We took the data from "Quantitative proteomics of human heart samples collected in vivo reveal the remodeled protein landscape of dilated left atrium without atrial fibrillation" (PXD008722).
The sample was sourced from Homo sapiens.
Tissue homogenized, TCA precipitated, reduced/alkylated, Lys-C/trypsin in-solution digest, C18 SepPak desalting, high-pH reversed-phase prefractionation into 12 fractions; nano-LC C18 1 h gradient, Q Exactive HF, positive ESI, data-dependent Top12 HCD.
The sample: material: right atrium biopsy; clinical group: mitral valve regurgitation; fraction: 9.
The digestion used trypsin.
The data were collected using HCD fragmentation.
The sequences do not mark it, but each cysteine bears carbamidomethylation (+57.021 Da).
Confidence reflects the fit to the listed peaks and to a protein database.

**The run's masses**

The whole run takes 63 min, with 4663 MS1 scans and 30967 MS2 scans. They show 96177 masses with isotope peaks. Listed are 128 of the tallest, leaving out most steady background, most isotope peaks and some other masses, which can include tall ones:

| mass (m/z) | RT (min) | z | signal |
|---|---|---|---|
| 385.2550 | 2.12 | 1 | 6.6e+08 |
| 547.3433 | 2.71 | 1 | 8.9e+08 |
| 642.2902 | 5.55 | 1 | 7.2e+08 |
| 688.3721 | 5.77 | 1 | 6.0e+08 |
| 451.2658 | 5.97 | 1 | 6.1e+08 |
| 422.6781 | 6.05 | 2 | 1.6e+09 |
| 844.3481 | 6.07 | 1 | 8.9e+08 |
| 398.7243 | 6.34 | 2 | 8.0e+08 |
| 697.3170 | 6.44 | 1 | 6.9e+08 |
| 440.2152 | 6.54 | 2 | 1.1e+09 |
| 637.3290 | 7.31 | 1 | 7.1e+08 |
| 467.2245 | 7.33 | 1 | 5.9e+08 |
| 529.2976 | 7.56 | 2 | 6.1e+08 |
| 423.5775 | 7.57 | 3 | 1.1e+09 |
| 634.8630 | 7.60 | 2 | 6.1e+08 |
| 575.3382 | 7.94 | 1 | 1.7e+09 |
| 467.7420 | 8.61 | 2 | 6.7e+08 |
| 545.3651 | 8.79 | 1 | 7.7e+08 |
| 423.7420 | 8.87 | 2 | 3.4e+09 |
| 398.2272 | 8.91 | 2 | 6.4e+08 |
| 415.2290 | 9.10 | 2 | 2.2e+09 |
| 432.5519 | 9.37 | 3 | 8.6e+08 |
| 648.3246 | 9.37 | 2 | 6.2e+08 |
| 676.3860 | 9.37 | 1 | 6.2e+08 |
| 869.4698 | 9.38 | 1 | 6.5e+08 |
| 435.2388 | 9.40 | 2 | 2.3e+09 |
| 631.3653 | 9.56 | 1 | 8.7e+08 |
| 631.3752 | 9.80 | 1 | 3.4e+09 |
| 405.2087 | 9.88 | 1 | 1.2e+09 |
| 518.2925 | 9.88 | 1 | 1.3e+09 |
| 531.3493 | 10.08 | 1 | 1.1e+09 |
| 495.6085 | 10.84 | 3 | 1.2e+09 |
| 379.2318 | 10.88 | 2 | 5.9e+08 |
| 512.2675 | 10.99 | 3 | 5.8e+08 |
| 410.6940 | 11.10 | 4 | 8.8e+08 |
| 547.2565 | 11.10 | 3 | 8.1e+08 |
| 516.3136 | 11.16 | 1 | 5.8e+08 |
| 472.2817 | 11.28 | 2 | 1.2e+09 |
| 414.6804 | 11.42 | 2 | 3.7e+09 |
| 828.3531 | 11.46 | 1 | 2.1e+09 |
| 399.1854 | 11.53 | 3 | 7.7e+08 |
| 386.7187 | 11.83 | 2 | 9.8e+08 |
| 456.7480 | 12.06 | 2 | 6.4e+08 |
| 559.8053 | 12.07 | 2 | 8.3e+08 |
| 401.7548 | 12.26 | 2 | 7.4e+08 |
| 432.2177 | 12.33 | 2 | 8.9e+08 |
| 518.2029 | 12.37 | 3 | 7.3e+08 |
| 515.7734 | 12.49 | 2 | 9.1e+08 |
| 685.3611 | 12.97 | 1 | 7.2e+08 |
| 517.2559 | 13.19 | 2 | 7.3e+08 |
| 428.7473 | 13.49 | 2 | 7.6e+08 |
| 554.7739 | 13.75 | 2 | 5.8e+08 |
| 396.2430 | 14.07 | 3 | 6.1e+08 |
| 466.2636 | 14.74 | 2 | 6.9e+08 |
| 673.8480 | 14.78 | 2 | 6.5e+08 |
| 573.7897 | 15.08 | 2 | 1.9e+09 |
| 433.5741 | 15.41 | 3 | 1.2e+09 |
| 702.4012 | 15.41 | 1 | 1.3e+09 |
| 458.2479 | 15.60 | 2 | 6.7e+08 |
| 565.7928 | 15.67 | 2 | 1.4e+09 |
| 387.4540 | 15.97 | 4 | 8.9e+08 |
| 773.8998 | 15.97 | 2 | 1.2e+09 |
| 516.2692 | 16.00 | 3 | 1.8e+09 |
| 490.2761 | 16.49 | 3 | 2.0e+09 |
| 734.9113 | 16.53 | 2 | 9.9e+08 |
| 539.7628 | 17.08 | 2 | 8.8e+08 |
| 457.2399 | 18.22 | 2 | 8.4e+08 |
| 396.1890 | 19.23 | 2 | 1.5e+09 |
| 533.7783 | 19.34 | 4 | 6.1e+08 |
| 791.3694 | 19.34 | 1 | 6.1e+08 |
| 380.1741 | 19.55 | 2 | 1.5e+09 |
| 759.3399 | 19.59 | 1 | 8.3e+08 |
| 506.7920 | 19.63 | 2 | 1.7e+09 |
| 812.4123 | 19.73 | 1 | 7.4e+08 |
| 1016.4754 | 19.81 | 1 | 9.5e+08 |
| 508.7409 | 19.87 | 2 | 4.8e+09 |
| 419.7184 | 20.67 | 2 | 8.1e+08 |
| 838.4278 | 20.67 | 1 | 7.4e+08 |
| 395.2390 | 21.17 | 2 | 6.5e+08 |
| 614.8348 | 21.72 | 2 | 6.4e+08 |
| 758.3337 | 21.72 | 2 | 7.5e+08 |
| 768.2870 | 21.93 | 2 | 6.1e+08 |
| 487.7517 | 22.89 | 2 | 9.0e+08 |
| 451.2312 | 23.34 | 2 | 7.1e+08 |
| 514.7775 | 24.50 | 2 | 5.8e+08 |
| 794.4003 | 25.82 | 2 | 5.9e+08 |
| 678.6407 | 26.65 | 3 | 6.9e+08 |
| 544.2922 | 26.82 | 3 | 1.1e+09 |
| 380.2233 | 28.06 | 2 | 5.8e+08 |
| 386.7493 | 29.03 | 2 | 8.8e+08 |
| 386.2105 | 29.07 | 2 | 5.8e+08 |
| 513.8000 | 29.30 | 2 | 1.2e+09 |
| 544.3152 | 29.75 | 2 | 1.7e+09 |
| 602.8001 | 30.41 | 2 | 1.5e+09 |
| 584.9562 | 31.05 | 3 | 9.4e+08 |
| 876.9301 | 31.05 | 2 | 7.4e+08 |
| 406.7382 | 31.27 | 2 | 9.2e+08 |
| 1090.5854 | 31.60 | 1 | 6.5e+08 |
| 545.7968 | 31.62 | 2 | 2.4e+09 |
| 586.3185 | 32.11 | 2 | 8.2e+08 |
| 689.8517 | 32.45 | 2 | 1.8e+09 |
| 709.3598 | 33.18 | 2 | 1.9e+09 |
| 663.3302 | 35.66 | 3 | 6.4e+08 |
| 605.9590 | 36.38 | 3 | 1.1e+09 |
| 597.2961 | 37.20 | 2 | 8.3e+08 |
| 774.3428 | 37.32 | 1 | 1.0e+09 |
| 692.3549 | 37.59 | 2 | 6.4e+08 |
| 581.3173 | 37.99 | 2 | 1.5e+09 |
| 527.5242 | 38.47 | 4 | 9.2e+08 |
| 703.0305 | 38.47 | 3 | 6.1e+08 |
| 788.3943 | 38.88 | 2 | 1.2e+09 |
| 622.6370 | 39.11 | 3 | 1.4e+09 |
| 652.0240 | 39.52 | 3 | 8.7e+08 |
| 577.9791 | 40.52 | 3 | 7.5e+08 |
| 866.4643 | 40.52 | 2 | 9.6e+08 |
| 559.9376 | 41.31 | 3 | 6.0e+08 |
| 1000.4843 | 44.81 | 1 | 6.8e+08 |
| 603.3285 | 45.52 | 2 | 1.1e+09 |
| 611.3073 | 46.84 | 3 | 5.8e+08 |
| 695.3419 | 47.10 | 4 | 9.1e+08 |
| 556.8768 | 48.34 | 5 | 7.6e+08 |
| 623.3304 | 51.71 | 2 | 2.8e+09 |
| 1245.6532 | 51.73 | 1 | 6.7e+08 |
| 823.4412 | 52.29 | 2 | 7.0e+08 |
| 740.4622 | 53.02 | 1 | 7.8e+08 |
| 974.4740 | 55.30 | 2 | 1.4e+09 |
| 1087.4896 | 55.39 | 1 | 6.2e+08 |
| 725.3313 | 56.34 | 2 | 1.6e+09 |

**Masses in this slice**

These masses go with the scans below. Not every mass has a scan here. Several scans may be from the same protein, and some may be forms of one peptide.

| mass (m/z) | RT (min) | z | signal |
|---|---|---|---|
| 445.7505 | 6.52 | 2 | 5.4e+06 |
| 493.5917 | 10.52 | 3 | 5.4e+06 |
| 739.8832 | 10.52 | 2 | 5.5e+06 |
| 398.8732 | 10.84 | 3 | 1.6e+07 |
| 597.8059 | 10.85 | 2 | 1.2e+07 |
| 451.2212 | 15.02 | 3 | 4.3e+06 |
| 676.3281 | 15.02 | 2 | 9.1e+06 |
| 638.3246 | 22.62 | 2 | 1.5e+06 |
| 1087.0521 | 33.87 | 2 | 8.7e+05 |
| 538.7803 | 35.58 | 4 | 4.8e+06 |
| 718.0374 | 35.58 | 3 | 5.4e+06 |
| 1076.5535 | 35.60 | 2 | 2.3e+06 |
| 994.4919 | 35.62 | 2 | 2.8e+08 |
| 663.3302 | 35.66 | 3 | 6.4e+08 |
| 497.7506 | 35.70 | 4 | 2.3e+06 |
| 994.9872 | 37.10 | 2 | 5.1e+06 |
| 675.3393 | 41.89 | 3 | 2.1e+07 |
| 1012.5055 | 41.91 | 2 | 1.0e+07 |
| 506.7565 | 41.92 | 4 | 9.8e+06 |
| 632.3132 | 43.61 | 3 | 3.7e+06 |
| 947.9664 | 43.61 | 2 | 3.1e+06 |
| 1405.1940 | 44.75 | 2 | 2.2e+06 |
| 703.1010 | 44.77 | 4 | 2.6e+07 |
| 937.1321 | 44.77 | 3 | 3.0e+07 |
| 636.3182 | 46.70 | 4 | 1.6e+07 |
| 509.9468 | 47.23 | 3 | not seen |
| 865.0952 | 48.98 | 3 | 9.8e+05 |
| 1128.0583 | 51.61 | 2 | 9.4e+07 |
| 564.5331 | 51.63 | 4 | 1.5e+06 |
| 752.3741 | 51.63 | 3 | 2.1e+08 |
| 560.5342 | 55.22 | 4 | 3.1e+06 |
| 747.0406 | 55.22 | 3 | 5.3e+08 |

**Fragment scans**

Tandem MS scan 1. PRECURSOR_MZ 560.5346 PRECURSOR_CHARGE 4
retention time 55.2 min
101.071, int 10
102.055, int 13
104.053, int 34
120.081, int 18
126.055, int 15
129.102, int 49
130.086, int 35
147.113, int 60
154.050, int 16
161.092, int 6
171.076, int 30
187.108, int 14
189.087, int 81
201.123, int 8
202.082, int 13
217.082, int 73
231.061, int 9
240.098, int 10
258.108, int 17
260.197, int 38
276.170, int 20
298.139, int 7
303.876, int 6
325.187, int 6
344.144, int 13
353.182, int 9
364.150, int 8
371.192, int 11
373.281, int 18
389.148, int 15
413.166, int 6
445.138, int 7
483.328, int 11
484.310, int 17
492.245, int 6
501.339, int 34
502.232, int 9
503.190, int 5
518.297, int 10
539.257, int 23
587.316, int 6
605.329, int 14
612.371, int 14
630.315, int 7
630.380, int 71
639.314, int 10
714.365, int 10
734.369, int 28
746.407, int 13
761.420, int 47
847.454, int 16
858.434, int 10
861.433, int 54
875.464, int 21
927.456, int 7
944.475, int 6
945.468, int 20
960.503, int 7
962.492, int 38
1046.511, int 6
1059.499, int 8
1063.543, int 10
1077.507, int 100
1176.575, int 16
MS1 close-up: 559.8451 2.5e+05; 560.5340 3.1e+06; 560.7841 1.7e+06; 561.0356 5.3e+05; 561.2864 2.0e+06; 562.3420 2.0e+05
Peak identities: imm. Q = 101.07 | imm. E = 102.06 | imm. M = 104.05 | imm. F = 120.08 | y1-H2O = 129.10 | y1-NH3 = 130.09 | y1 = 147.11 | a2 = 189.09 | int. VT = 201.12 | int. SN = 202.08 | b2 = 217.08 | int. DD = 231.06 | int. EQ-H2O = 240.10 | int. EQ = 258.11 | y2 = 260.20 | int. FK = 276.17 | int. LDD = 344.14 | int. EQI-H2O = 353.18 | b3 = 364.15 | int. EQI = 371.19 | y3 = 373.28 | int. MEQ = 389.15 | y4-H2O = 483.33 | y4-NH3 = 484.31 | b4 = 492.25 | y4 = 501.34 | int. MEQI = 502.23 | int. NMEQ = 503.19 | int. EFKL = 518.30 | b9²⁺ = 539.26 | b5-H2O = 587.32 | b5 = 605.33 | y5-H2O = 612.37 | b11-H2O²⁺ = 630.32 | y5 = 630.38 | b11²⁺ = 639.31 | b6 = 734.37 | y6 = 761.42 | b7 = 847.45 | y7-NH3 = 858.43 | y7 = 875.46 | b8-H2O = 944.48 | y9-NH3 = 1046.51 | b9-H2O = 1059.50 | y9 = 1063.54 | b9 = 1077.51 | b10 = 1176.58
ID: SEFKLELDDVTSNMEQIIK
Probability correct: 0.99

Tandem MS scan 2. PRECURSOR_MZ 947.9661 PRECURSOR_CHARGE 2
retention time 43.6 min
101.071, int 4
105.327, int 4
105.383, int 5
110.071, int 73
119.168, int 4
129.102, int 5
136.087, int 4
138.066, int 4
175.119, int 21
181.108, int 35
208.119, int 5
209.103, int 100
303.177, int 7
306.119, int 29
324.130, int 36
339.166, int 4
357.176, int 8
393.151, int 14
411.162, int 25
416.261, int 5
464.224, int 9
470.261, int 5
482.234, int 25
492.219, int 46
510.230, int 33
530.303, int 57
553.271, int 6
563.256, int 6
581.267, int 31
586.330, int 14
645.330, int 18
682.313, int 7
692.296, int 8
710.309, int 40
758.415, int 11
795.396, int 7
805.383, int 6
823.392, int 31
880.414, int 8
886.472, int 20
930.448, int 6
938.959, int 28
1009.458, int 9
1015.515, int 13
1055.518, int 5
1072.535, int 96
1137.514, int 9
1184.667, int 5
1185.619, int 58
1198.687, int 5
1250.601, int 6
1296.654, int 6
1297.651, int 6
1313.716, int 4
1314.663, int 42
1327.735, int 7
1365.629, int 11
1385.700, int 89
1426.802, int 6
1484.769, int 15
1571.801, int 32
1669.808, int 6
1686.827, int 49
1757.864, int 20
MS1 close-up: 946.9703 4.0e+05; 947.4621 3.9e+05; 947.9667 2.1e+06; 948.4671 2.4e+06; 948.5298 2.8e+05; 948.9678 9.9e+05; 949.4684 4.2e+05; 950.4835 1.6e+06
Peak identities: imm. Q = 101.07 | imm. H = 110.07 | y1 = 175.12 | a2 = 181.11 | b2 = 209.10 | y2 = 303.18 | b3-H2O = 306.12 | b3 = 324.13 | int. QID = 357.18 | b4-H2O = 393.15 | b4 = 411.16 | y3 = 416.26 | a5 = 482.23 | b5-H2O = 492.22 | b5 = 510.23 | y4 = 530.30 | a6 = 553.27 | b6-H2O = 563.26 | b6 = 581.27 | y5 = 645.33 | a7 = 682.31 | b7-H2O = 692.30 | b7 = 710.31 | y6 = 758.42 | a8 = 795.40 | b8-H2O = 805.38 | b8 = 823.39 | b9 = 880.41 | y7 = 886.47 | prec-H2O²⁺ = 938.96 | b10 = 1009.46 | y8 = 1015.52 | y9-NH3 = 1055.52 | y9 = 1072.54 | b11 = 1137.51 | y10 = 1185.62 | b12 = 1250.60 | y11-H2O = 1296.65 | y11-H2O+i = 1297.65 | y11 = 1314.66 | b13 = 1365.63 | y12 = 1385.70 | y13 = 1484.77 | y14 = 1571.80 | y15-NH3 = 1669.81 | y15 = 1686.83 | y16 = 1757.86
ID: HADSVAELGEQIDNLQR
Probability correct: 0.99

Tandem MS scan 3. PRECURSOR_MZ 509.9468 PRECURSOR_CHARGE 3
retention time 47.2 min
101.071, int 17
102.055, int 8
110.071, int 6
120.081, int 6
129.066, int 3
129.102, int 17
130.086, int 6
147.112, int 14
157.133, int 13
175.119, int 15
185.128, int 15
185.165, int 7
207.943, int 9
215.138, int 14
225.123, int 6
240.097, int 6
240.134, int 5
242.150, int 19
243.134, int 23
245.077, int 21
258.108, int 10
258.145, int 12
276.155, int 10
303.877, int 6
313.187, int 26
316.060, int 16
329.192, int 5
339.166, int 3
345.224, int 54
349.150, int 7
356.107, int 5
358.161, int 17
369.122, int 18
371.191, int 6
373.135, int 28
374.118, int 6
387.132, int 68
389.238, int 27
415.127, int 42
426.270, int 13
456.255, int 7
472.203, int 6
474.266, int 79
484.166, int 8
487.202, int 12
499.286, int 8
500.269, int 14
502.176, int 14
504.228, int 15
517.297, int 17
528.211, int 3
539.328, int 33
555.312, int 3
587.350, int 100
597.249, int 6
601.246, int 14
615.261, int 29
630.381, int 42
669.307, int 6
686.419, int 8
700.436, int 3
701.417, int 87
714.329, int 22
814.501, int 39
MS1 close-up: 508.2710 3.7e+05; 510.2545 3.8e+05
Peak identities: imm. Q = 101.07 | imm. E = 102.06 | y1-H2O = 129.10 | y1-NH3 = 130.09 | y1 = 147.11 | a2 = 215.14 | b2-H2O = 225.12 | b2 = 243.13 | y2-H2O = 258.15 | y2 = 276.16 | int. ALQ = 313.19 | int. EDE-H2O = 356.11 | b3 = 358.16 | int. QLQ[Deamidated] = 371.19 | int. DEQ = 373.14 | int. EDE = 374.12 | y3 = 389.24 | int. LALQ = 426.27 | int. DEQV = 472.20 | b4 = 487.20 | y4-H2O = 499.29 | y4-NH3 = 500.27 | int. EDEQ = 502.18 | y4 = 517.30 | b5-H2O = 597.25 | b5 = 615.26 | y5 = 630.38 | y6 = 701.42 | b6 = 714.33 | y7 = 814.50
ID: IEDEQVLALQLQ[Deamidated]K
Probability correct: 0.99

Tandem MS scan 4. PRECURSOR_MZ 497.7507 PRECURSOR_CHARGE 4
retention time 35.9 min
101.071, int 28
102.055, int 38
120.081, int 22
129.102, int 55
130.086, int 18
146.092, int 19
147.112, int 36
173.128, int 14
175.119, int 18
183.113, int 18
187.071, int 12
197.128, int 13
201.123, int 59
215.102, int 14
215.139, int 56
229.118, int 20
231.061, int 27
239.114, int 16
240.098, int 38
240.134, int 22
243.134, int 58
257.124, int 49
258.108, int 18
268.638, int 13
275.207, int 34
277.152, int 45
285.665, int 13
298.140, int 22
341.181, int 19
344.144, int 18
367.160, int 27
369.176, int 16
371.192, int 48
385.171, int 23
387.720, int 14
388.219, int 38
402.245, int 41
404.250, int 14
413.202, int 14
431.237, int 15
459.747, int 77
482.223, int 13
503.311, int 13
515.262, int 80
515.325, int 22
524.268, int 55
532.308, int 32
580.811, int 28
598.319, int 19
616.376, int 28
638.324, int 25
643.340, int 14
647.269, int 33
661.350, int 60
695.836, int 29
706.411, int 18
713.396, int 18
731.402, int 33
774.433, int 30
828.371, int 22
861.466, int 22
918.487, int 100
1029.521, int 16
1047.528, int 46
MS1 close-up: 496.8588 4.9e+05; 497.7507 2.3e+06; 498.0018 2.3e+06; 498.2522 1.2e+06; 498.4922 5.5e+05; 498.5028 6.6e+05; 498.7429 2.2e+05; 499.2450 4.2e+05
Peak identities: imm. Q = 101.07 | imm. E = 102.06 | y1-H2O = 129.10 | y1-NH3 = 130.09 | y1 = 147.11 | int. SL-CO = 173.13 | int. SL-H2O = 183.11 | int. EG = 187.07 | int. SL = 201.12 | int. VD = 215.10 | a2 = 215.14 | int. DL = 229.12 | int. DD = 231.06 | int. EQ-H2O = 240.10 | b2 = 243.13 | int. QQ = 257.12 | int. EQ = 258.11 | y2 = 275.21 | int. DDL = 344.14 | b3 = 371.19 | y6²⁺ = 387.72 | y3 = 404.25 | y7²⁺ = 431.24 | y8²⁺ = 459.75 | b4-NH3 = 482.22 | y9-H2O²⁺ = 515.26 | y9²⁺ = 524.27 | y4 = 532.31 | y10²⁺ = 580.81 | b5 = 598.32 | y11²⁺ = 638.32 | y5-H2O = 643.34 | y5 = 661.35 | y12²⁺ = 695.84 | y6 = 774.43 | b7 = 828.37 | y7 = 861.47 | y8 = 918.49 | y9-H2O = 1029.52 | y9 = 1047.53
ID: LEQQVDDLEGSLEQEKK
Probability correct: 0.99

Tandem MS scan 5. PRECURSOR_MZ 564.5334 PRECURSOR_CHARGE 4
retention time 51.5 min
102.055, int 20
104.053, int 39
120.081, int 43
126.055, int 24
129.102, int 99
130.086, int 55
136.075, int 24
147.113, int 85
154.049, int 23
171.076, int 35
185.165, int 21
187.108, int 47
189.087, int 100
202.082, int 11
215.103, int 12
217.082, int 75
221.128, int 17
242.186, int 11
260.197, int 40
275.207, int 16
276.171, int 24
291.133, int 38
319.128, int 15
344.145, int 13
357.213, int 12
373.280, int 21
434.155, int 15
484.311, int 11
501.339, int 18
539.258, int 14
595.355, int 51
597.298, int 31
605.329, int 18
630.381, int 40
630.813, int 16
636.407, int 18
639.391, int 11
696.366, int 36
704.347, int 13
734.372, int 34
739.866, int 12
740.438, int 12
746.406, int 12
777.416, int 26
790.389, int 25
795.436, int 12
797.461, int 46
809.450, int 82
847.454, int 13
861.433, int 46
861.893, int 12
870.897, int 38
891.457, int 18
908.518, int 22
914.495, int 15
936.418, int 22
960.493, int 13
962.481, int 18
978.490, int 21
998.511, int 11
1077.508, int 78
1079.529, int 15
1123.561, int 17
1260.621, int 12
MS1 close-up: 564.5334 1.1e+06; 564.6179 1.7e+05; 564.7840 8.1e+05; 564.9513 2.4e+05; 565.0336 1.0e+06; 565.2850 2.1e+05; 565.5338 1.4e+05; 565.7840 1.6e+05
Against scan 1, the neutral mass is about 16.00 Da heavier. Shared peaks include that scan's b7, b9, b9²⁺, y1, y2, y3, y4 and y5. Moved by the same mass: scan 1's y6 to 777.42, y7 to 891.46, y9 to 1079.53.
Peak identities: imm. E = 102.06 | imm. M = 104.05 | imm. F = 120.08 | y1-H2O = 129.10 | y1-NH3 = 130.09 | y1 = 147.11 | int. DV-CO = 187.11 | a2 = 189.09 | int. SN = 202.08 | int. DV = 215.10 | b2 = 217.08 | y2-H2O = 242.19 | y2 = 260.20 | int. FK = 276.17 | int. LDD = 344.15 | y3 = 373.28 | y4-NH3 = 484.31 | y4 = 501.34 | b9²⁺ = 539.26 | b5 = 605.33 | y5 = 630.38 | b6 = 734.37 | y6 = 777.42 | b7 = 847.45 | y7 = 891.46 | y8-CH4SO = 914.50 | b8 = 962.48 | y8 = 978.49 | b9 = 1077.51 | y9 = 1079.53
ID: SEFKLELDDVTSNM[Oxidation]EQIIK
Probability correct: 0.99

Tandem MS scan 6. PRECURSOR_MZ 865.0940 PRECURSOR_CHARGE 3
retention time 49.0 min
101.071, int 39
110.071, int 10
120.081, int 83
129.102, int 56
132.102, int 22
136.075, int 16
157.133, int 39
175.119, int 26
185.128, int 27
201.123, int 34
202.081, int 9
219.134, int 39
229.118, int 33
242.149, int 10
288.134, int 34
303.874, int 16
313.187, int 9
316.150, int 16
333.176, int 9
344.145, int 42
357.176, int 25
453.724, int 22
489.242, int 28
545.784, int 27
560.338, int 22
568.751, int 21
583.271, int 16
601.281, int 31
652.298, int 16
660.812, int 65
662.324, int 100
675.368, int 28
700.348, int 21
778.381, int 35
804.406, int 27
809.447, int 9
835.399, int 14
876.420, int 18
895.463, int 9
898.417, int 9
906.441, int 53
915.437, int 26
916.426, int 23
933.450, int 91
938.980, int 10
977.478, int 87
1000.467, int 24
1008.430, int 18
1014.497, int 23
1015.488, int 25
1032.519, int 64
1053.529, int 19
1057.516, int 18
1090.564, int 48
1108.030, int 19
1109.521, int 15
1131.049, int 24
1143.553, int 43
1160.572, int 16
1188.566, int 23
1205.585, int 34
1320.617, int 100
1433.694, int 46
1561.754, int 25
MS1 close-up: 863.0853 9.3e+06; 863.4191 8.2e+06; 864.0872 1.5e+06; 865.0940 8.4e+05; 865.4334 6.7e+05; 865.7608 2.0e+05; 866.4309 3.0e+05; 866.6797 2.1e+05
Peak identities: imm. Q = 101.07 | imm. H = 110.07 | y1 = 132.10 | a2 = 157.13 | b2 = 185.13 | y2-H2O = 201.12 | int. NS = 202.08 | y2 = 219.13 | int. LD = 229.12 | int. LQ = 242.15 | b3 = 313.19 | y3-NH3 = 316.15 | y3 = 333.18 | int. LDD = 344.15 | int. DLQ = 357.18 | b8²⁺ = 453.72 | b9²⁺ = 489.24 | b10²⁺ = 545.78 | y5 = 560.34 | b12-NH3²⁺ = 652.30 | b12²⁺ = 660.81 | y6 = 675.37 | b7 = 778.38 | y7 = 804.41 | b8 = 906.44 | y8-H2O = 915.44 | y8-NH3 = 916.43 | y8 = 933.45 | b9 = 977.48 | y9-H2O = 1014.50 | y9-NH3 = 1015.49 | y9 = 1032.52 | b10 = 1090.56 | b20²⁺ = 1131.05 | y10-NH3 = 1143.55 | y10 = 1160.57 | b11-NH3 = 1188.57 | b11 = 1205.59 | b12 = 1320.62 | b13 = 1433.69 | b14 = 1561.75
ID: ALQEAHQQALDDLQVEEDKVNSL
Probability correct: 0.99

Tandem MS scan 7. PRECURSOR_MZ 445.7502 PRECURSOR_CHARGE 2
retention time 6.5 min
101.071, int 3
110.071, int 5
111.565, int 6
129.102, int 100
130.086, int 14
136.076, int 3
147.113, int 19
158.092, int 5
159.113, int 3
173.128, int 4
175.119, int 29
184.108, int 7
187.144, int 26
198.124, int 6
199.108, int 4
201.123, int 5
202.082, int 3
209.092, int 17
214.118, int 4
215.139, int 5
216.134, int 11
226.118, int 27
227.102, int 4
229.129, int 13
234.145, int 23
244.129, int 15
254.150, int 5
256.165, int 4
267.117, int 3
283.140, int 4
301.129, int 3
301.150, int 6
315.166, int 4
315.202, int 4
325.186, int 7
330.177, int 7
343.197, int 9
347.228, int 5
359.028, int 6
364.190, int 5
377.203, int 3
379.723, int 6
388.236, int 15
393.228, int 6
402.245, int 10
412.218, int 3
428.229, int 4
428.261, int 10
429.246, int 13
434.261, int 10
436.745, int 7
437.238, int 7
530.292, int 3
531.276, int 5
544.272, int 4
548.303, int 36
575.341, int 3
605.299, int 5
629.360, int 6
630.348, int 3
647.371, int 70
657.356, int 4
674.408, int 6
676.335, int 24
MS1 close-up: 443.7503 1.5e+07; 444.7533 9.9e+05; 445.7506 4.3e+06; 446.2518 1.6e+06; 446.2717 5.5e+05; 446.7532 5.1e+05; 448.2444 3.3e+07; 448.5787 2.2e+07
Peak identities: y1-H2O = 129.10 | y1-NH3 = 130.09 | y1 = 147.11 | int. SL-CO = 173.13 | int. SL = 201.12 | int. NS = 202.08 | int. VN = 214.12 | a2 = 216.13 | b2-H2O = 226.12 | b2-NH3 = 227.10 | y2 = 234.15 | b2 = 244.13 | int. VNS-H2O = 283.14 | int. VNS = 301.15 | int. NSL = 315.17 | a3 = 315.20 | b3-H2O = 325.19 | b3 = 343.20 | y3 = 347.23 | y7-NH3²⁺ = 379.72 | y7²⁺ = 388.24 | int. KVNS = 429.25 | y4 = 434.26 | prec-H2O²⁺ = 436.75 | prec-NH3²⁺ = 437.24 | y5-H2O = 530.29 | y5-NH3 = 531.28 | b5 = 544.27 | y5 = 548.30 | y6-H2O = 629.36 | y6-NH3 = 630.35 | y6 = 647.37 | b6 = 657.36
ID: DKVNSLSK
Probability correct: 0.99

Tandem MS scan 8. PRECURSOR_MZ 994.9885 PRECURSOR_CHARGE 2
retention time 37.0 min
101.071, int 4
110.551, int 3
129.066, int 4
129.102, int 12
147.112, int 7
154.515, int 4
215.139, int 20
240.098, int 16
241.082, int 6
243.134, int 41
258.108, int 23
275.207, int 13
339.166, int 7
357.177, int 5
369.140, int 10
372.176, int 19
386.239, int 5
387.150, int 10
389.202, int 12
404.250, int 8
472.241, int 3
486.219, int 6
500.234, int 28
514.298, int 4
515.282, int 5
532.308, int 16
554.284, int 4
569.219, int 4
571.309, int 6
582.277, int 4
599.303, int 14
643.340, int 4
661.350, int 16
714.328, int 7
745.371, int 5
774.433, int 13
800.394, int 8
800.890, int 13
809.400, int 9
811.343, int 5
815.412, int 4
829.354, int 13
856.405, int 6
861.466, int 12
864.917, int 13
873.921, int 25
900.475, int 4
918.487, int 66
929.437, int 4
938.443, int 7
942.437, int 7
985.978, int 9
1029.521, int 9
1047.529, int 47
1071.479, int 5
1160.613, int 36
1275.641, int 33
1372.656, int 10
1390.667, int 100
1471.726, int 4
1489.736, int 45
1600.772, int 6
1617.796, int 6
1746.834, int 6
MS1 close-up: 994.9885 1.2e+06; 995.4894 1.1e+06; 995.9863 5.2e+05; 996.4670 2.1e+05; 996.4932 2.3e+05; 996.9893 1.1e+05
Against scan 4, this peptide measures about 0.99 Da heavier. Shared peaks include that scan's y2, y3, y4, y5, y6, y7, y8 and y9. Shifted by that mass: scan 4's b3 to 372.18, b5 to 599.30, b7 to 829.35.
Peak identities: imm. Q = 101.07 | y1-H2O = 129.10 | y1 = 147.11 | a2 = 215.14 | b2 = 243.13 | int. Q[Deamidated]Q = 258.11 | y2 = 275.21 | int. Q[Deamidated]QV = 357.18 | int. EQ[Deamidated]Q-H2O = 369.14 | b3 = 372.18 | y3-H2O = 386.24 | int. EQ[Deamidated]Q = 387.15 | y3 = 404.25 | a4 = 472.24 | int. EQ[Deamidated]QV = 486.22 | b4 = 500.23 | y4-H2O = 514.30 | y4-NH3 = 515.28 | y4 = 532.31 | a5 = 571.31 | b5-NH3 = 582.28 | b5 = 599.30 | y5-H2O = 643.34 | y5 = 661.35 | b6 = 714.33 | y13²⁺ = 745.37 | y6 = 774.43 | y14-H2O²⁺ = 800.39 | y14-NH3²⁺ = 800.89 | y14²⁺ = 809.40 | b7-H2O = 811.34 | b7 = 829.35 | y7 = 861.47 | y15-H2O²⁺ = 864.92 | y15²⁺ = 873.92 | y8-H2O = 900.48 | y8 = 918.49 | y16-H2O²⁺ = 929.44 | y16²⁺ = 938.44 | b8 = 942.44 | prec-H2O²⁺ = 985.98 | y9-H2O = 1029.52 | y9 = 1047.53 | b9 = 1071.48 | y10 = 1160.61 | y11 = 1275.64 | y12-H2O = 1372.66 | y12 = 1390.67 | y13-H2O = 1471.73 | y13 = 1489.74 | y14-NH3 = 1600.77 | y14 = 1617.80 | y15 = 1746.83
ID: LEQ[Deamidated]QVDDLEGSLEQEKK
Probability correct: 0.99

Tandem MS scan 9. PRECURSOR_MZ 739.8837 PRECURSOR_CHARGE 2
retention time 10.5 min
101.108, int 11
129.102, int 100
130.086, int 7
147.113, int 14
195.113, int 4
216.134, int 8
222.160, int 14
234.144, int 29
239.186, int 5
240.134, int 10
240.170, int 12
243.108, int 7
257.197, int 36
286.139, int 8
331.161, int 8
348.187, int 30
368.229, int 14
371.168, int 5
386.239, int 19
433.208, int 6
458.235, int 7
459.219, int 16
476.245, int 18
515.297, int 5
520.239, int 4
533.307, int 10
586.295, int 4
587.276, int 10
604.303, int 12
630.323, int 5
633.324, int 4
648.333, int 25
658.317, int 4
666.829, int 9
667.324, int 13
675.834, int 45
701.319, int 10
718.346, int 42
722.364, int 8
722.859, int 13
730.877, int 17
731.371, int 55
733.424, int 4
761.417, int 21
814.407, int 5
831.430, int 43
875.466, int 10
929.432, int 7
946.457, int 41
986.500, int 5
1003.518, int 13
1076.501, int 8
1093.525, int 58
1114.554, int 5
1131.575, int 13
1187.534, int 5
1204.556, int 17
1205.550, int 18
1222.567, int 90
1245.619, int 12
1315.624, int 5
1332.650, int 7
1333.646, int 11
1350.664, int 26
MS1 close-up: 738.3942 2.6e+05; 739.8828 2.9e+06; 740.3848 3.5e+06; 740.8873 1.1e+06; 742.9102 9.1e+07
Peak identities: a1 = 101.11 | y1-H2O = 129.10 | y1-NH3 = 130.09 | y1 = 147.11 | y2-H2O = 216.13 | y2 = 234.14 | b2-H2O = 239.19 | b2-NH3 = 240.17 | int. NQ = 243.11 | b2 = 257.20 | y3-NH3 = 331.16 | y3 = 348.19 | b3-H2O = 368.23 | int. NQQ = 371.17 | b3 = 386.24 | y4-H2O = 458.24 | y4-NH3 = 459.22 | y4 = 476.25 | b4-H2O = 515.30 | int. KEFD = 520.24 | b4 = 533.31 | y5-H2O = 586.30 | y5-NH3 = 587.28 | y5 = 604.30 | b5-H2O = 630.32 | b5 = 648.33 | b11-NH3²⁺ = 658.32 | b11²⁺ = 666.83 | y11-NH3²⁺ = 667.32 | y11²⁺ = 675.83 | y6-NH3 = 701.32 | y6 = 718.35 | prec-H2O²⁺ = 730.88 | prec-NH3²⁺ = 731.37 | a6 = 733.42 | b6 = 761.42 | y7-NH3 = 814.41 | y7 = 831.43 | b7 = 875.47 | y8-NH3 = 929.43 | y8 = 946.46 | b8-NH3 = 986.50 | b8 = 1003.52 | y9-NH3 = 1076.50 | y9 = 1093.53 | b9-NH3 = 1114.55 | b9 = 1131.58 | y10-H2O = 1204.56 | y10-NH3 = 1205.55 | y10 = 1222.57 | b10 = 1245.62 | b11-NH3 = 1315.62 | b11 = 1332.65 | y11-NH3 = 1333.65 | y11 = 1350.66
ID: KKEFDINQQNSK
Probability correct: 0.99

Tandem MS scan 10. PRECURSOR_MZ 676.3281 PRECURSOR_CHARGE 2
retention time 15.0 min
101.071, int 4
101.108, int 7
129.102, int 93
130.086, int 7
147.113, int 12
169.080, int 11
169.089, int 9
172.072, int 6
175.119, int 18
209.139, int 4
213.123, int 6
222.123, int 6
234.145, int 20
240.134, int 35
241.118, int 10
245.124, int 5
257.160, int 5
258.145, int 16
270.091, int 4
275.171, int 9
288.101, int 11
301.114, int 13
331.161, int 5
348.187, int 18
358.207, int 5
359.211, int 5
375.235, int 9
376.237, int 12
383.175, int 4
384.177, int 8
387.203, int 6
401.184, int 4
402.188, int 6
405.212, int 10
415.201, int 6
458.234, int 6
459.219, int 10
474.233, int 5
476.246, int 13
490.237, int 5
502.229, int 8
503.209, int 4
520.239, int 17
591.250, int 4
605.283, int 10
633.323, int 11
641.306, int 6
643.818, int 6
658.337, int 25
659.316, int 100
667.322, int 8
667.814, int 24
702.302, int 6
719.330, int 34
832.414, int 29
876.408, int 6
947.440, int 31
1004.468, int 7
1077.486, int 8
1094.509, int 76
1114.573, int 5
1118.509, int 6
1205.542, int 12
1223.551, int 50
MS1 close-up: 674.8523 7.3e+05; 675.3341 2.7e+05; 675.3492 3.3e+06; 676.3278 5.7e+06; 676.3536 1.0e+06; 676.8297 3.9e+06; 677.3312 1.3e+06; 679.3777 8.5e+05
Against scan 9, the neutral mass is about 127.11 Da lighter. Shared peaks include scan 9's y1, y2, y3 and y4. Shifted by that mass: that scan's b8 to 876.41 (b7 here), b9 to 1004.47 (b8 here), b10 to 1118.51 (b9 here), b11 to 1205.54 (b10 here), y11 to 1223.55 (y10 here).
Peak identities: imm. Q = 101.07 | a1 = 101.11 | y1-H2O = 129.10 | y1-NH3 = 130.09 | y1 = 147.11 | y2 = 234.15 | b2-H2O = 240.13 | b2-NH3 = 241.12 | b2 = 258.15 | y3-NH3 = 331.16 | y3 = 348.19 | b3-H2O = 387.20 | b3 = 405.21 | y4-H2O = 458.23 | y4-NH3 = 459.22 | y4 = 476.25 | b4-H2O = 502.23 | b4-NH3 = 503.21 | b4 = 520.24 | y5 = 605.28 | b5 = 633.32 | prec-H2O²⁺ = 667.32 | prec-NH3²⁺ = 667.81 | y6-NH3 = 702.30 | y6 = 719.33 | y7 = 832.41 | b7 = 876.41 | y8 = 947.44 | b8 = 1004.47 | y9-NH3 = 1077.49 | y9 = 1094.51 | b9 = 1118.51 | b10 = 1205.54 | y10 = 1223.55
ID: KEFDINQ[Deamidated]QNSK
Probability correct: 0.95

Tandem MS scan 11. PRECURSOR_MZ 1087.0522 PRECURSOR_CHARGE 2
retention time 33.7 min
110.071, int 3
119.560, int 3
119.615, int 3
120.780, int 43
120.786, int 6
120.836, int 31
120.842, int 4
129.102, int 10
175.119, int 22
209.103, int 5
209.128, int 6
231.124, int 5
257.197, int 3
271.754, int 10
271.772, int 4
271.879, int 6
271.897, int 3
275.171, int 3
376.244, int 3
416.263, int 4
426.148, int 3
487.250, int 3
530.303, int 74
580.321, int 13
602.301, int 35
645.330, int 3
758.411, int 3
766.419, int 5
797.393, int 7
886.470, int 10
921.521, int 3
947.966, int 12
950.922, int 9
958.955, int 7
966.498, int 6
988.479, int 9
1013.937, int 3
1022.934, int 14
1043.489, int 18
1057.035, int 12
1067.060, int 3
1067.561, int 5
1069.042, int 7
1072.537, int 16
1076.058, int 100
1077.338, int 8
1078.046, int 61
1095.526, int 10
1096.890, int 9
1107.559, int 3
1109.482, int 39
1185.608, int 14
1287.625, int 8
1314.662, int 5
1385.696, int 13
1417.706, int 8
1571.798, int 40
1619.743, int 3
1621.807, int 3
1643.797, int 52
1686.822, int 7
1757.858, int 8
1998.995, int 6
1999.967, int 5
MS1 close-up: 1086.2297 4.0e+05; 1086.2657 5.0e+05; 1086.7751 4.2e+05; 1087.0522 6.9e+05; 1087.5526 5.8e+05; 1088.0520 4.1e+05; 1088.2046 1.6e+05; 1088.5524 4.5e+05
Peak identities: -
ID: none found

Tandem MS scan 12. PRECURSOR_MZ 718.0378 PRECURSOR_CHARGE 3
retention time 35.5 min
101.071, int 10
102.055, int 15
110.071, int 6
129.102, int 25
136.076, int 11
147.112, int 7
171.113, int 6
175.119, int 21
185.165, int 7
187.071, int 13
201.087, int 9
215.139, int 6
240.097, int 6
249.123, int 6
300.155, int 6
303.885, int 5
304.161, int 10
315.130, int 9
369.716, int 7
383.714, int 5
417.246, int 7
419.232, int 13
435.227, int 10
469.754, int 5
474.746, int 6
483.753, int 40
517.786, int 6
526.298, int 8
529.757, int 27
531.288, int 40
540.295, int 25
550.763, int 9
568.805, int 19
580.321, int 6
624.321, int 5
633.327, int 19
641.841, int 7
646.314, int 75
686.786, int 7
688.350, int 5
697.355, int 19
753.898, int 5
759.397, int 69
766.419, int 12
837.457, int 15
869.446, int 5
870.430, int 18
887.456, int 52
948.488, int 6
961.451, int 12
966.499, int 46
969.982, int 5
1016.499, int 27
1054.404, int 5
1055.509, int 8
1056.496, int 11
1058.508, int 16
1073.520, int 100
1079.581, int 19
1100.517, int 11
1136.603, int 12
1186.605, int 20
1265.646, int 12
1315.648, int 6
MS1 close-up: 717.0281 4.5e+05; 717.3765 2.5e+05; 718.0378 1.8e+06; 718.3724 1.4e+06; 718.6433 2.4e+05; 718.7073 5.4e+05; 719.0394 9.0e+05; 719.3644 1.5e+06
Peak identities: imm. Q = 101.07 | imm. E = 102.06 | imm. H = 110.07 | b2²⁺ = 129.10 | int. VA = 171.11 | y1 = 175.12 | int. AD = 187.07 | int. AE = 201.09 | int. VAE = 300.16 | y2 = 304.16 | int. GEQ = 315.13 | b7²⁺ = 383.71 | y3 = 417.25 | b8²⁺ = 419.23 | y7-H2O²⁺ = 435.23 | b9-H2O²⁺ = 474.75 | b9²⁺ = 483.75 | y4 = 531.29 | b10²⁺ = 540.30 | b11²⁺ = 568.81 | b5 = 580.32 | b12-H2O²⁺ = 624.32 | b12²⁺ = 633.33 | y5 = 646.31 | b13-H2O²⁺ = 688.35 | b13²⁺ = 697.36 | b14²⁺ = 753.90 | y6 = 759.40 | b7 = 766.42 | b8 = 837.46 | y7-H2O = 869.45 | y7-NH3 = 870.43 | y7 = 887.46 | b9-H2O = 948.49 | b9 = 966.50 | y8 = 1016.50 | y9-H2O = 1055.51 | y9-NH3 = 1056.50 | y9 = 1073.52 | b10 = 1079.58 | b11 = 1136.60 | y10 = 1186.61 | b12 = 1265.65 | y11 = 1315.65
ID: KKHADSVAELGEQIDNLQ[Deamidated]R
Probability correct: 0.98

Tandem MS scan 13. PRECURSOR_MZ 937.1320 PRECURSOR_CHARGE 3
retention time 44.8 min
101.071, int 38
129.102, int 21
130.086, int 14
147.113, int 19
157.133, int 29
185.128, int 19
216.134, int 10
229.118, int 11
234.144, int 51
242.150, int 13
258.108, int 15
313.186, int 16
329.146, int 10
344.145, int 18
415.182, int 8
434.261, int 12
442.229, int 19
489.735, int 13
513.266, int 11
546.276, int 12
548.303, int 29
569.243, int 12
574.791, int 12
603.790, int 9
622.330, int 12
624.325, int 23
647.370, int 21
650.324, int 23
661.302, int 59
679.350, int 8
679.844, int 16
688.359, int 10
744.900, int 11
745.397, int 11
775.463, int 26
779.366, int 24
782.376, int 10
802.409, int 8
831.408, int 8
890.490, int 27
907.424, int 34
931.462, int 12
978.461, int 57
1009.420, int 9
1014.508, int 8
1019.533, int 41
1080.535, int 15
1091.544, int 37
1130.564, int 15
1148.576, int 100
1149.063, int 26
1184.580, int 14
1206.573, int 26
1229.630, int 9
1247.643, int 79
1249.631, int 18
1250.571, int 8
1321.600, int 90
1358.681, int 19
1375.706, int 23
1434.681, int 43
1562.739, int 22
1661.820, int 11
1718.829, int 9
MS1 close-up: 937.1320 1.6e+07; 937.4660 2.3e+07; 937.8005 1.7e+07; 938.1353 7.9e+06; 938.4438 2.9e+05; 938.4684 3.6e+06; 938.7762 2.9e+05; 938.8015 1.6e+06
Against scan 7, this peptide measures about 1918.89 Da heavier. Recurring here: scan 7's y1, y2, y4, y5 and y6.
Peak identities: imm. Q = 101.07 | y1-H2O = 129.10 | y1-NH3 = 130.09 | y1 = 147.11 | a2 = 157.13 | b2 = 185.13 | y2-H2O = 216.13 | int. LD = 229.12 | y2 = 234.14 | int. LQ = 242.15 | int. QE = 258.11 | b3 = 313.19 | int. QEA = 329.15 | int. LDD = 344.15 | int. ALDD = 415.18 | y4 = 434.26 | b4 = 442.23 | b9²⁺ = 489.74 | b5 = 513.27 | b10²⁺ = 546.28 | y5 = 548.30 | y10²⁺ = 574.79 | b11²⁺ = 603.79 | a6 = 622.33 | y11²⁺ = 624.33 | y6 = 647.37 | b6 = 650.32 | b12²⁺ = 661.30 | y12-H2O²⁺ = 679.35 | y12-NH3²⁺ = 679.84 | y12²⁺ = 688.36 | y13²⁺ = 744.90 | y13²⁺+i = 745.40 | y7 = 775.46 | b7 = 779.37 | y14²⁺ = 802.41 | b15²⁺ = 831.41 | y8 = 890.49 | b8 = 907.42 | prec-NH3³⁺ = 931.46 | b9 = 978.46 | y9 = 1019.53 | y19²⁺ = 1080.54 | b10 = 1091.54 | y10-H2O = 1130.56 | y10 = 1148.58 | y20²⁺ = 1149.06 | y21²⁺ = 1184.58 | b11 = 1206.57 | y11-H2O = 1229.63 | y11 = 1247.64 | b12 = 1321.60 | y12-NH3 = 1358.68 | y12 = 1375.71 | b13 = 1434.68 | b14 = 1562.74 | b15 = 1661.82 | y15 = 1718.83
ID: ALQEAHQ[Deamidated]QALDDLQVEEDKVNSLSK
Probability correct: 0.95

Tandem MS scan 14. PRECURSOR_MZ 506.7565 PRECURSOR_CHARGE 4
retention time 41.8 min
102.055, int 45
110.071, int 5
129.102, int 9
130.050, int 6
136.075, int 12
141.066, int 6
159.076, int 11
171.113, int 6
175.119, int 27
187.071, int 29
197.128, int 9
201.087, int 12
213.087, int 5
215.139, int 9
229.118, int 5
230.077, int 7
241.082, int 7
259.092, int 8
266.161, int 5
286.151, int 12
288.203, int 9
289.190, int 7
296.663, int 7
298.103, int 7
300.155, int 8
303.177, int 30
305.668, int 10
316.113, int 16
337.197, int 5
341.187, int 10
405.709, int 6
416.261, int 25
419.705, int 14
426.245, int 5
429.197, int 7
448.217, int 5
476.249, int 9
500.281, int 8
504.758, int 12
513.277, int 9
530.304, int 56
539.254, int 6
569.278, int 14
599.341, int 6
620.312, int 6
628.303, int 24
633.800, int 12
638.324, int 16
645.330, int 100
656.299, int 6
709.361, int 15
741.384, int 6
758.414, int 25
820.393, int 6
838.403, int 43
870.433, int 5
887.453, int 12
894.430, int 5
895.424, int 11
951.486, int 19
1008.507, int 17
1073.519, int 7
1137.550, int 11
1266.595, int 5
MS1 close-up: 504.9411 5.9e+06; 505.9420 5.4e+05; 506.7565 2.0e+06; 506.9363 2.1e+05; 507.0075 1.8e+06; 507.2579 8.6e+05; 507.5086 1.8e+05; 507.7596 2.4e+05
Relative to scan 12, the neutral mass is about 128.09 Da lighter. Shared peaks include scan 12's y1, y7 and y9. Shifted by that mass, divided by the ion's charge: scan 12's b7 to 638.32 (b6 here), b8 to 709.36 (b7 here), b9 to 838.40 (b8 here), b9²⁺ to 419.71 (b8²⁺ here), b10 to 951.49 (b9 here).
Peak identities: imm. E = 102.06 | imm. H = 110.07 | int. AD-CO = 159.08 | int. VA = 171.11 | y1 = 175.12 | int. AD = 187.07 | int. AE = 201.09 | int. ID = 229.12 | int. DN = 230.08 | int. EQ[Deamidated]-H2O = 241.08 | int. EQ[Deamidated] = 259.09 | b2 = 266.16 | y2-NH3 = 286.15 | int. GEQ[Deamidated]-H2O = 298.10 | int. VAE = 300.16 | y2 = 303.18 | int. GEQ[Deamidated] = 316.11 | b3 = 337.20 | y3 = 416.26 | b8²⁺ = 419.71 | int. ELGE = 429.20 | b9²⁺ = 476.25 | b10²⁺ = 504.76 | y4-NH3 = 513.28 | y4 = 530.30 | b5 = 539.25 | b11²⁺ = 569.28 | b6-H2O = 620.31 | y5-NH3 = 628.30 | b12²⁺ = 633.80 | b6 = 638.32 | y5 = 645.33 | b7 = 709.36 | y6-NH3 = 741.38 | y6 = 758.41 | b8-H2O = 820.39 | b8 = 838.40 | y7-NH3 = 870.43 | y7 = 887.45 | b9 = 951.49 | b10 = 1008.51 | y9 = 1073.52 | b11 = 1137.55 | b12 = 1266.60
ID: KHADSVAELGEQ[Deamidated]IDNLQR
Probability correct: 0.99

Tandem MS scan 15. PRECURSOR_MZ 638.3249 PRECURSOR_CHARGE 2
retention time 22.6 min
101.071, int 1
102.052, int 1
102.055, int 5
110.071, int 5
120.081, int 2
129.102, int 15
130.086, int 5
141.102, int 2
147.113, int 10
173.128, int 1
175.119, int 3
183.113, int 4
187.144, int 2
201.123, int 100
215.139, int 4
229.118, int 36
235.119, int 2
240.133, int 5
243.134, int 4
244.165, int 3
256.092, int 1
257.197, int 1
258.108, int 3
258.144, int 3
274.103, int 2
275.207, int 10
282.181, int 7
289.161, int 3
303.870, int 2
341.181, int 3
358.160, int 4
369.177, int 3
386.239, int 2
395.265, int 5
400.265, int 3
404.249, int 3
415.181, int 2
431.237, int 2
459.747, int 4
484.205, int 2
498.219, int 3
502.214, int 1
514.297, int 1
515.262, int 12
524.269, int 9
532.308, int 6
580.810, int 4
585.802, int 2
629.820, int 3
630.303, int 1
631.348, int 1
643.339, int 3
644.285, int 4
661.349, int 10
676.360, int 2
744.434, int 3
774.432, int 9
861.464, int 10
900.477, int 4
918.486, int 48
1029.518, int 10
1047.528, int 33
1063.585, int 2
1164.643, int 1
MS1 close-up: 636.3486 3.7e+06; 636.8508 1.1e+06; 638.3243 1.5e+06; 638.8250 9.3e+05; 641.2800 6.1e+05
Compared with scan 4, this peptide measures about 712.34 Da lighter. Shared peaks include scan 4's y6, y7, y7²⁺, y8, y8²⁺, y9, y9²⁺ and y10²⁺.
Peak identities: imm. Q = 101.07 | imm. E = 102.06 | y1-H2O = 129.10 | y1-NH3 = 130.09 | y1 = 147.11 | a2 = 201.12 | int. LE-CO = 215.14 | b2 = 229.12 | int. EK-H2O = 240.13 | int. LE = 243.13 | int. EGS-H2O = 256.09 | y2-H2O = 257.20 | int. EQ = 258.11 | int. EK = 258.14 | int. EGS = 274.10 | y2 = 275.21 | b3 = 358.16 | y3-H2O = 386.24 | y3 = 404.25 | b4 = 415.18 | y7²⁺ = 431.24 | y8²⁺ = 459.75 | b5-H2O = 484.21 | b5 = 502.21 | y4-H2O = 514.30 | y9-H2O²⁺ = 515.26 | y9²⁺ = 524.27 | y4 = 532.31 | y10²⁺ = 580.81 | y5-H2O = 643.34 | y5 = 661.35 | y6 = 774.43 | y7 = 861.46 | y8-H2O = 900.48 | y8 = 918.49 | y9-H2O = 1029.52 | y9 = 1047.53
ID: DLEGSLEQEKK
Probability correct: 0.99

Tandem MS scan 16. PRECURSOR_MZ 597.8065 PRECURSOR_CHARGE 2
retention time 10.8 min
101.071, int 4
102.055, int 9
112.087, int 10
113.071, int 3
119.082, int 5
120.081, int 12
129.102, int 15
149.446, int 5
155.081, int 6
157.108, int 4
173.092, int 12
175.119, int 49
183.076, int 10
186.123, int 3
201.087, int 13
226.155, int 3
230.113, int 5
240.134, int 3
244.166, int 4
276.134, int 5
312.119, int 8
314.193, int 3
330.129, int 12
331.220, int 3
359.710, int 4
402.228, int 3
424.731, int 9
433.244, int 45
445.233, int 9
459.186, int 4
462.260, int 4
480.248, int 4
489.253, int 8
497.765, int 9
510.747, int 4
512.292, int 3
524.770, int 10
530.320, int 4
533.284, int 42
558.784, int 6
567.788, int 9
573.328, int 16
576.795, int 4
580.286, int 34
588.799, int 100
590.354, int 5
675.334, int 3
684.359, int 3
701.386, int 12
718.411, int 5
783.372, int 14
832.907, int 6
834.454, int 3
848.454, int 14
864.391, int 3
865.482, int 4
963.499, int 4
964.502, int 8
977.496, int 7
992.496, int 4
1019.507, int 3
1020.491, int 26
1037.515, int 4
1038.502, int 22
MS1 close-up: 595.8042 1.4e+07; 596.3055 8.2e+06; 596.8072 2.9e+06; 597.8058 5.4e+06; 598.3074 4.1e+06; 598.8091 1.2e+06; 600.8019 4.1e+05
Peak identities: imm. Q = 101.07 | a1 = 102.06 | imm. R-NH3 = 112.09 | imm. F = 120.08 | y1-H2O = 157.11 | a2 = 173.09 | y1 = 175.12 | b2-H2O = 183.08 | b2 = 201.09 | int. FQ = 276.13 | b3-H2O = 312.12 | y2-NH3 = 314.19 | b3 = 330.13 | y2 = 331.22 | y5²⁺ = 359.71 | y6-NH3²⁺ = 424.73 | y6²⁺ = 433.24 | y3-NH3 = 445.23 | b4-H2O = 459.19 | y3 = 462.26 | y7-NH3²⁺ = 489.25 | y7²⁺ = 497.77 | b8²⁺ = 510.75 | y8-NH3²⁺ = 524.77 | y8²⁺ = 533.28 | y4-NH3 = 573.33 | prec-H2O²⁺ = 588.80 | y4 = 590.35 | y5-NH3 = 701.39 | y5 = 718.41 | y6-NH3 = 848.45 | b7 = 864.39 | y6 = 865.48 | y7-NH3 = 977.50 | a8 = 992.50 | b8 = 1020.49
ID: EAEFQKMRR
Probability correct: 0.99

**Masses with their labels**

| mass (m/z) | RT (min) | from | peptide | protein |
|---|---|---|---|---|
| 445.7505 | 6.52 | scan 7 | DKVNSLSK | MYH6 |
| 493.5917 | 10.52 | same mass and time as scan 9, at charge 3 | KKEFDINQQNSK | MYH6 |
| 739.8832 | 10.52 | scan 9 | KKEFDINQQNSK | MYH6 |
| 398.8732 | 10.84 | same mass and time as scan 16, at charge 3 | EAEFQKMRR | MYH6 (or a close relative) |
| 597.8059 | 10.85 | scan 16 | EAEFQKMRR | MYH6 (or a close relative) |
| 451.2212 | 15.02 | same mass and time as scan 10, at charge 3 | KEFDINQ[Deamidated]QNSK | MYH6 |
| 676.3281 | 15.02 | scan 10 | KEFDINQ[Deamidated]QNSK | MYH6 |
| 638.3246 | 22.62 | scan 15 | DLEGSLEQEKK | MYH6 (or a close relative) |
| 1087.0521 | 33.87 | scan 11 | not assigned | - |
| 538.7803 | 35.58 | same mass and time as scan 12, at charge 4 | KKHADSVAELGEQIDNLQ[Deamidated]R | MYH6 (or a close relative) |
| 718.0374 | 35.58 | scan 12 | KKHADSVAELGEQIDNLQ[Deamidated]R | MYH6 (or a close relative) |
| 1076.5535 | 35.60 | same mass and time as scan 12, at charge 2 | KKHADSVAELGEQIDNLQ[Deamidated]R | MYH6 (or a close relative) |
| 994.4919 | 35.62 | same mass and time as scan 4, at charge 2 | LEQQVDDLEGSLEQEKK | MYH6 (or a close relative) |
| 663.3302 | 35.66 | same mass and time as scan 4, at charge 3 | LEQQVDDLEGSLEQEKK | MYH6 (or a close relative) |
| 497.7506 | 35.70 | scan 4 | LEQQVDDLEGSLEQEKK | MYH6 (or a close relative) |
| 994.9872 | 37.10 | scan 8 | LEQ[Deamidated]QVDDLEGSLEQEKK | MYH6 (or a close relative) |
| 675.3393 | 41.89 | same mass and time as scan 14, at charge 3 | KHADSVAELGEQ[Deamidated]IDNLQR | MYH6 (or a close relative) |
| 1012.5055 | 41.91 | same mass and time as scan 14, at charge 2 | KHADSVAELGEQ[Deamidated]IDNLQR | MYH6 (or a close relative) |
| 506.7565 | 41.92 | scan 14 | KHADSVAELGEQ[Deamidated]IDNLQR | MYH6 (or a close relative) |
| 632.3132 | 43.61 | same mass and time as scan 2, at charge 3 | HADSVAELGEQIDNLQR | MYH6 (or a close relative) |
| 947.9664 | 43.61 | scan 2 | HADSVAELGEQIDNLQR | MYH6 (or a close relative) |
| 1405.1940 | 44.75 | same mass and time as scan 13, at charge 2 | ALQEAHQ[Deamidated]QALDDLQVEEDKVNSLSK | MYH6 |
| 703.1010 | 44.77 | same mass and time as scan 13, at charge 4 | ALQEAHQ[Deamidated]QALDDLQVEEDKVNSLSK | MYH6 |
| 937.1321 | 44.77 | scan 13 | ALQEAHQ[Deamidated]QALDDLQVEEDKVNSLSK | MYH6 |
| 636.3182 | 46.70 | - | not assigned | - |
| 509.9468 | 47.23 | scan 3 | IEDEQVLALQLQ[Deamidated]K | MYH6 |
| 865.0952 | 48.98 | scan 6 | ALQEAHQQALDDLQVEEDKVNSL | MYH6 |
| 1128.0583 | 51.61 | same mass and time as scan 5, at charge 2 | SEFKLELDDVTSNM[Oxidation]EQIIK | MYH6 (or a close relative) |
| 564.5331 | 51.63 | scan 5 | SEFKLELDDVTSNM[Oxidation]EQIIK | MYH6 (or a close relative) |
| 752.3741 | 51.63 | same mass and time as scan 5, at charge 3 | SEFKLELDDVTSNM[Oxidation]EQIIK | MYH6 (or a close relative) |
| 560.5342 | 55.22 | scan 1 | SEFKLELDDVTSNMEQIIK | MYH6 (or a close relative) |
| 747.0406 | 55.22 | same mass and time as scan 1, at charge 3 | SEFKLELDDVTSNMEQIIK | MYH6 (or a close relative) |

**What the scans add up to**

- Scans 1, 2, 3, 4, 5, 6, 7, 8, 9, 10, 12, 13, 14, 15 and 16: 13 peptides of Myosin-6 (MYH6, P13533). These scans cover residues 1000-1024, 1029-1045, 1084-1108, 1170-1178, 1196-1214 and 1224-1242 of its 1939 residues. 7 of the peptides could also come from a close relative.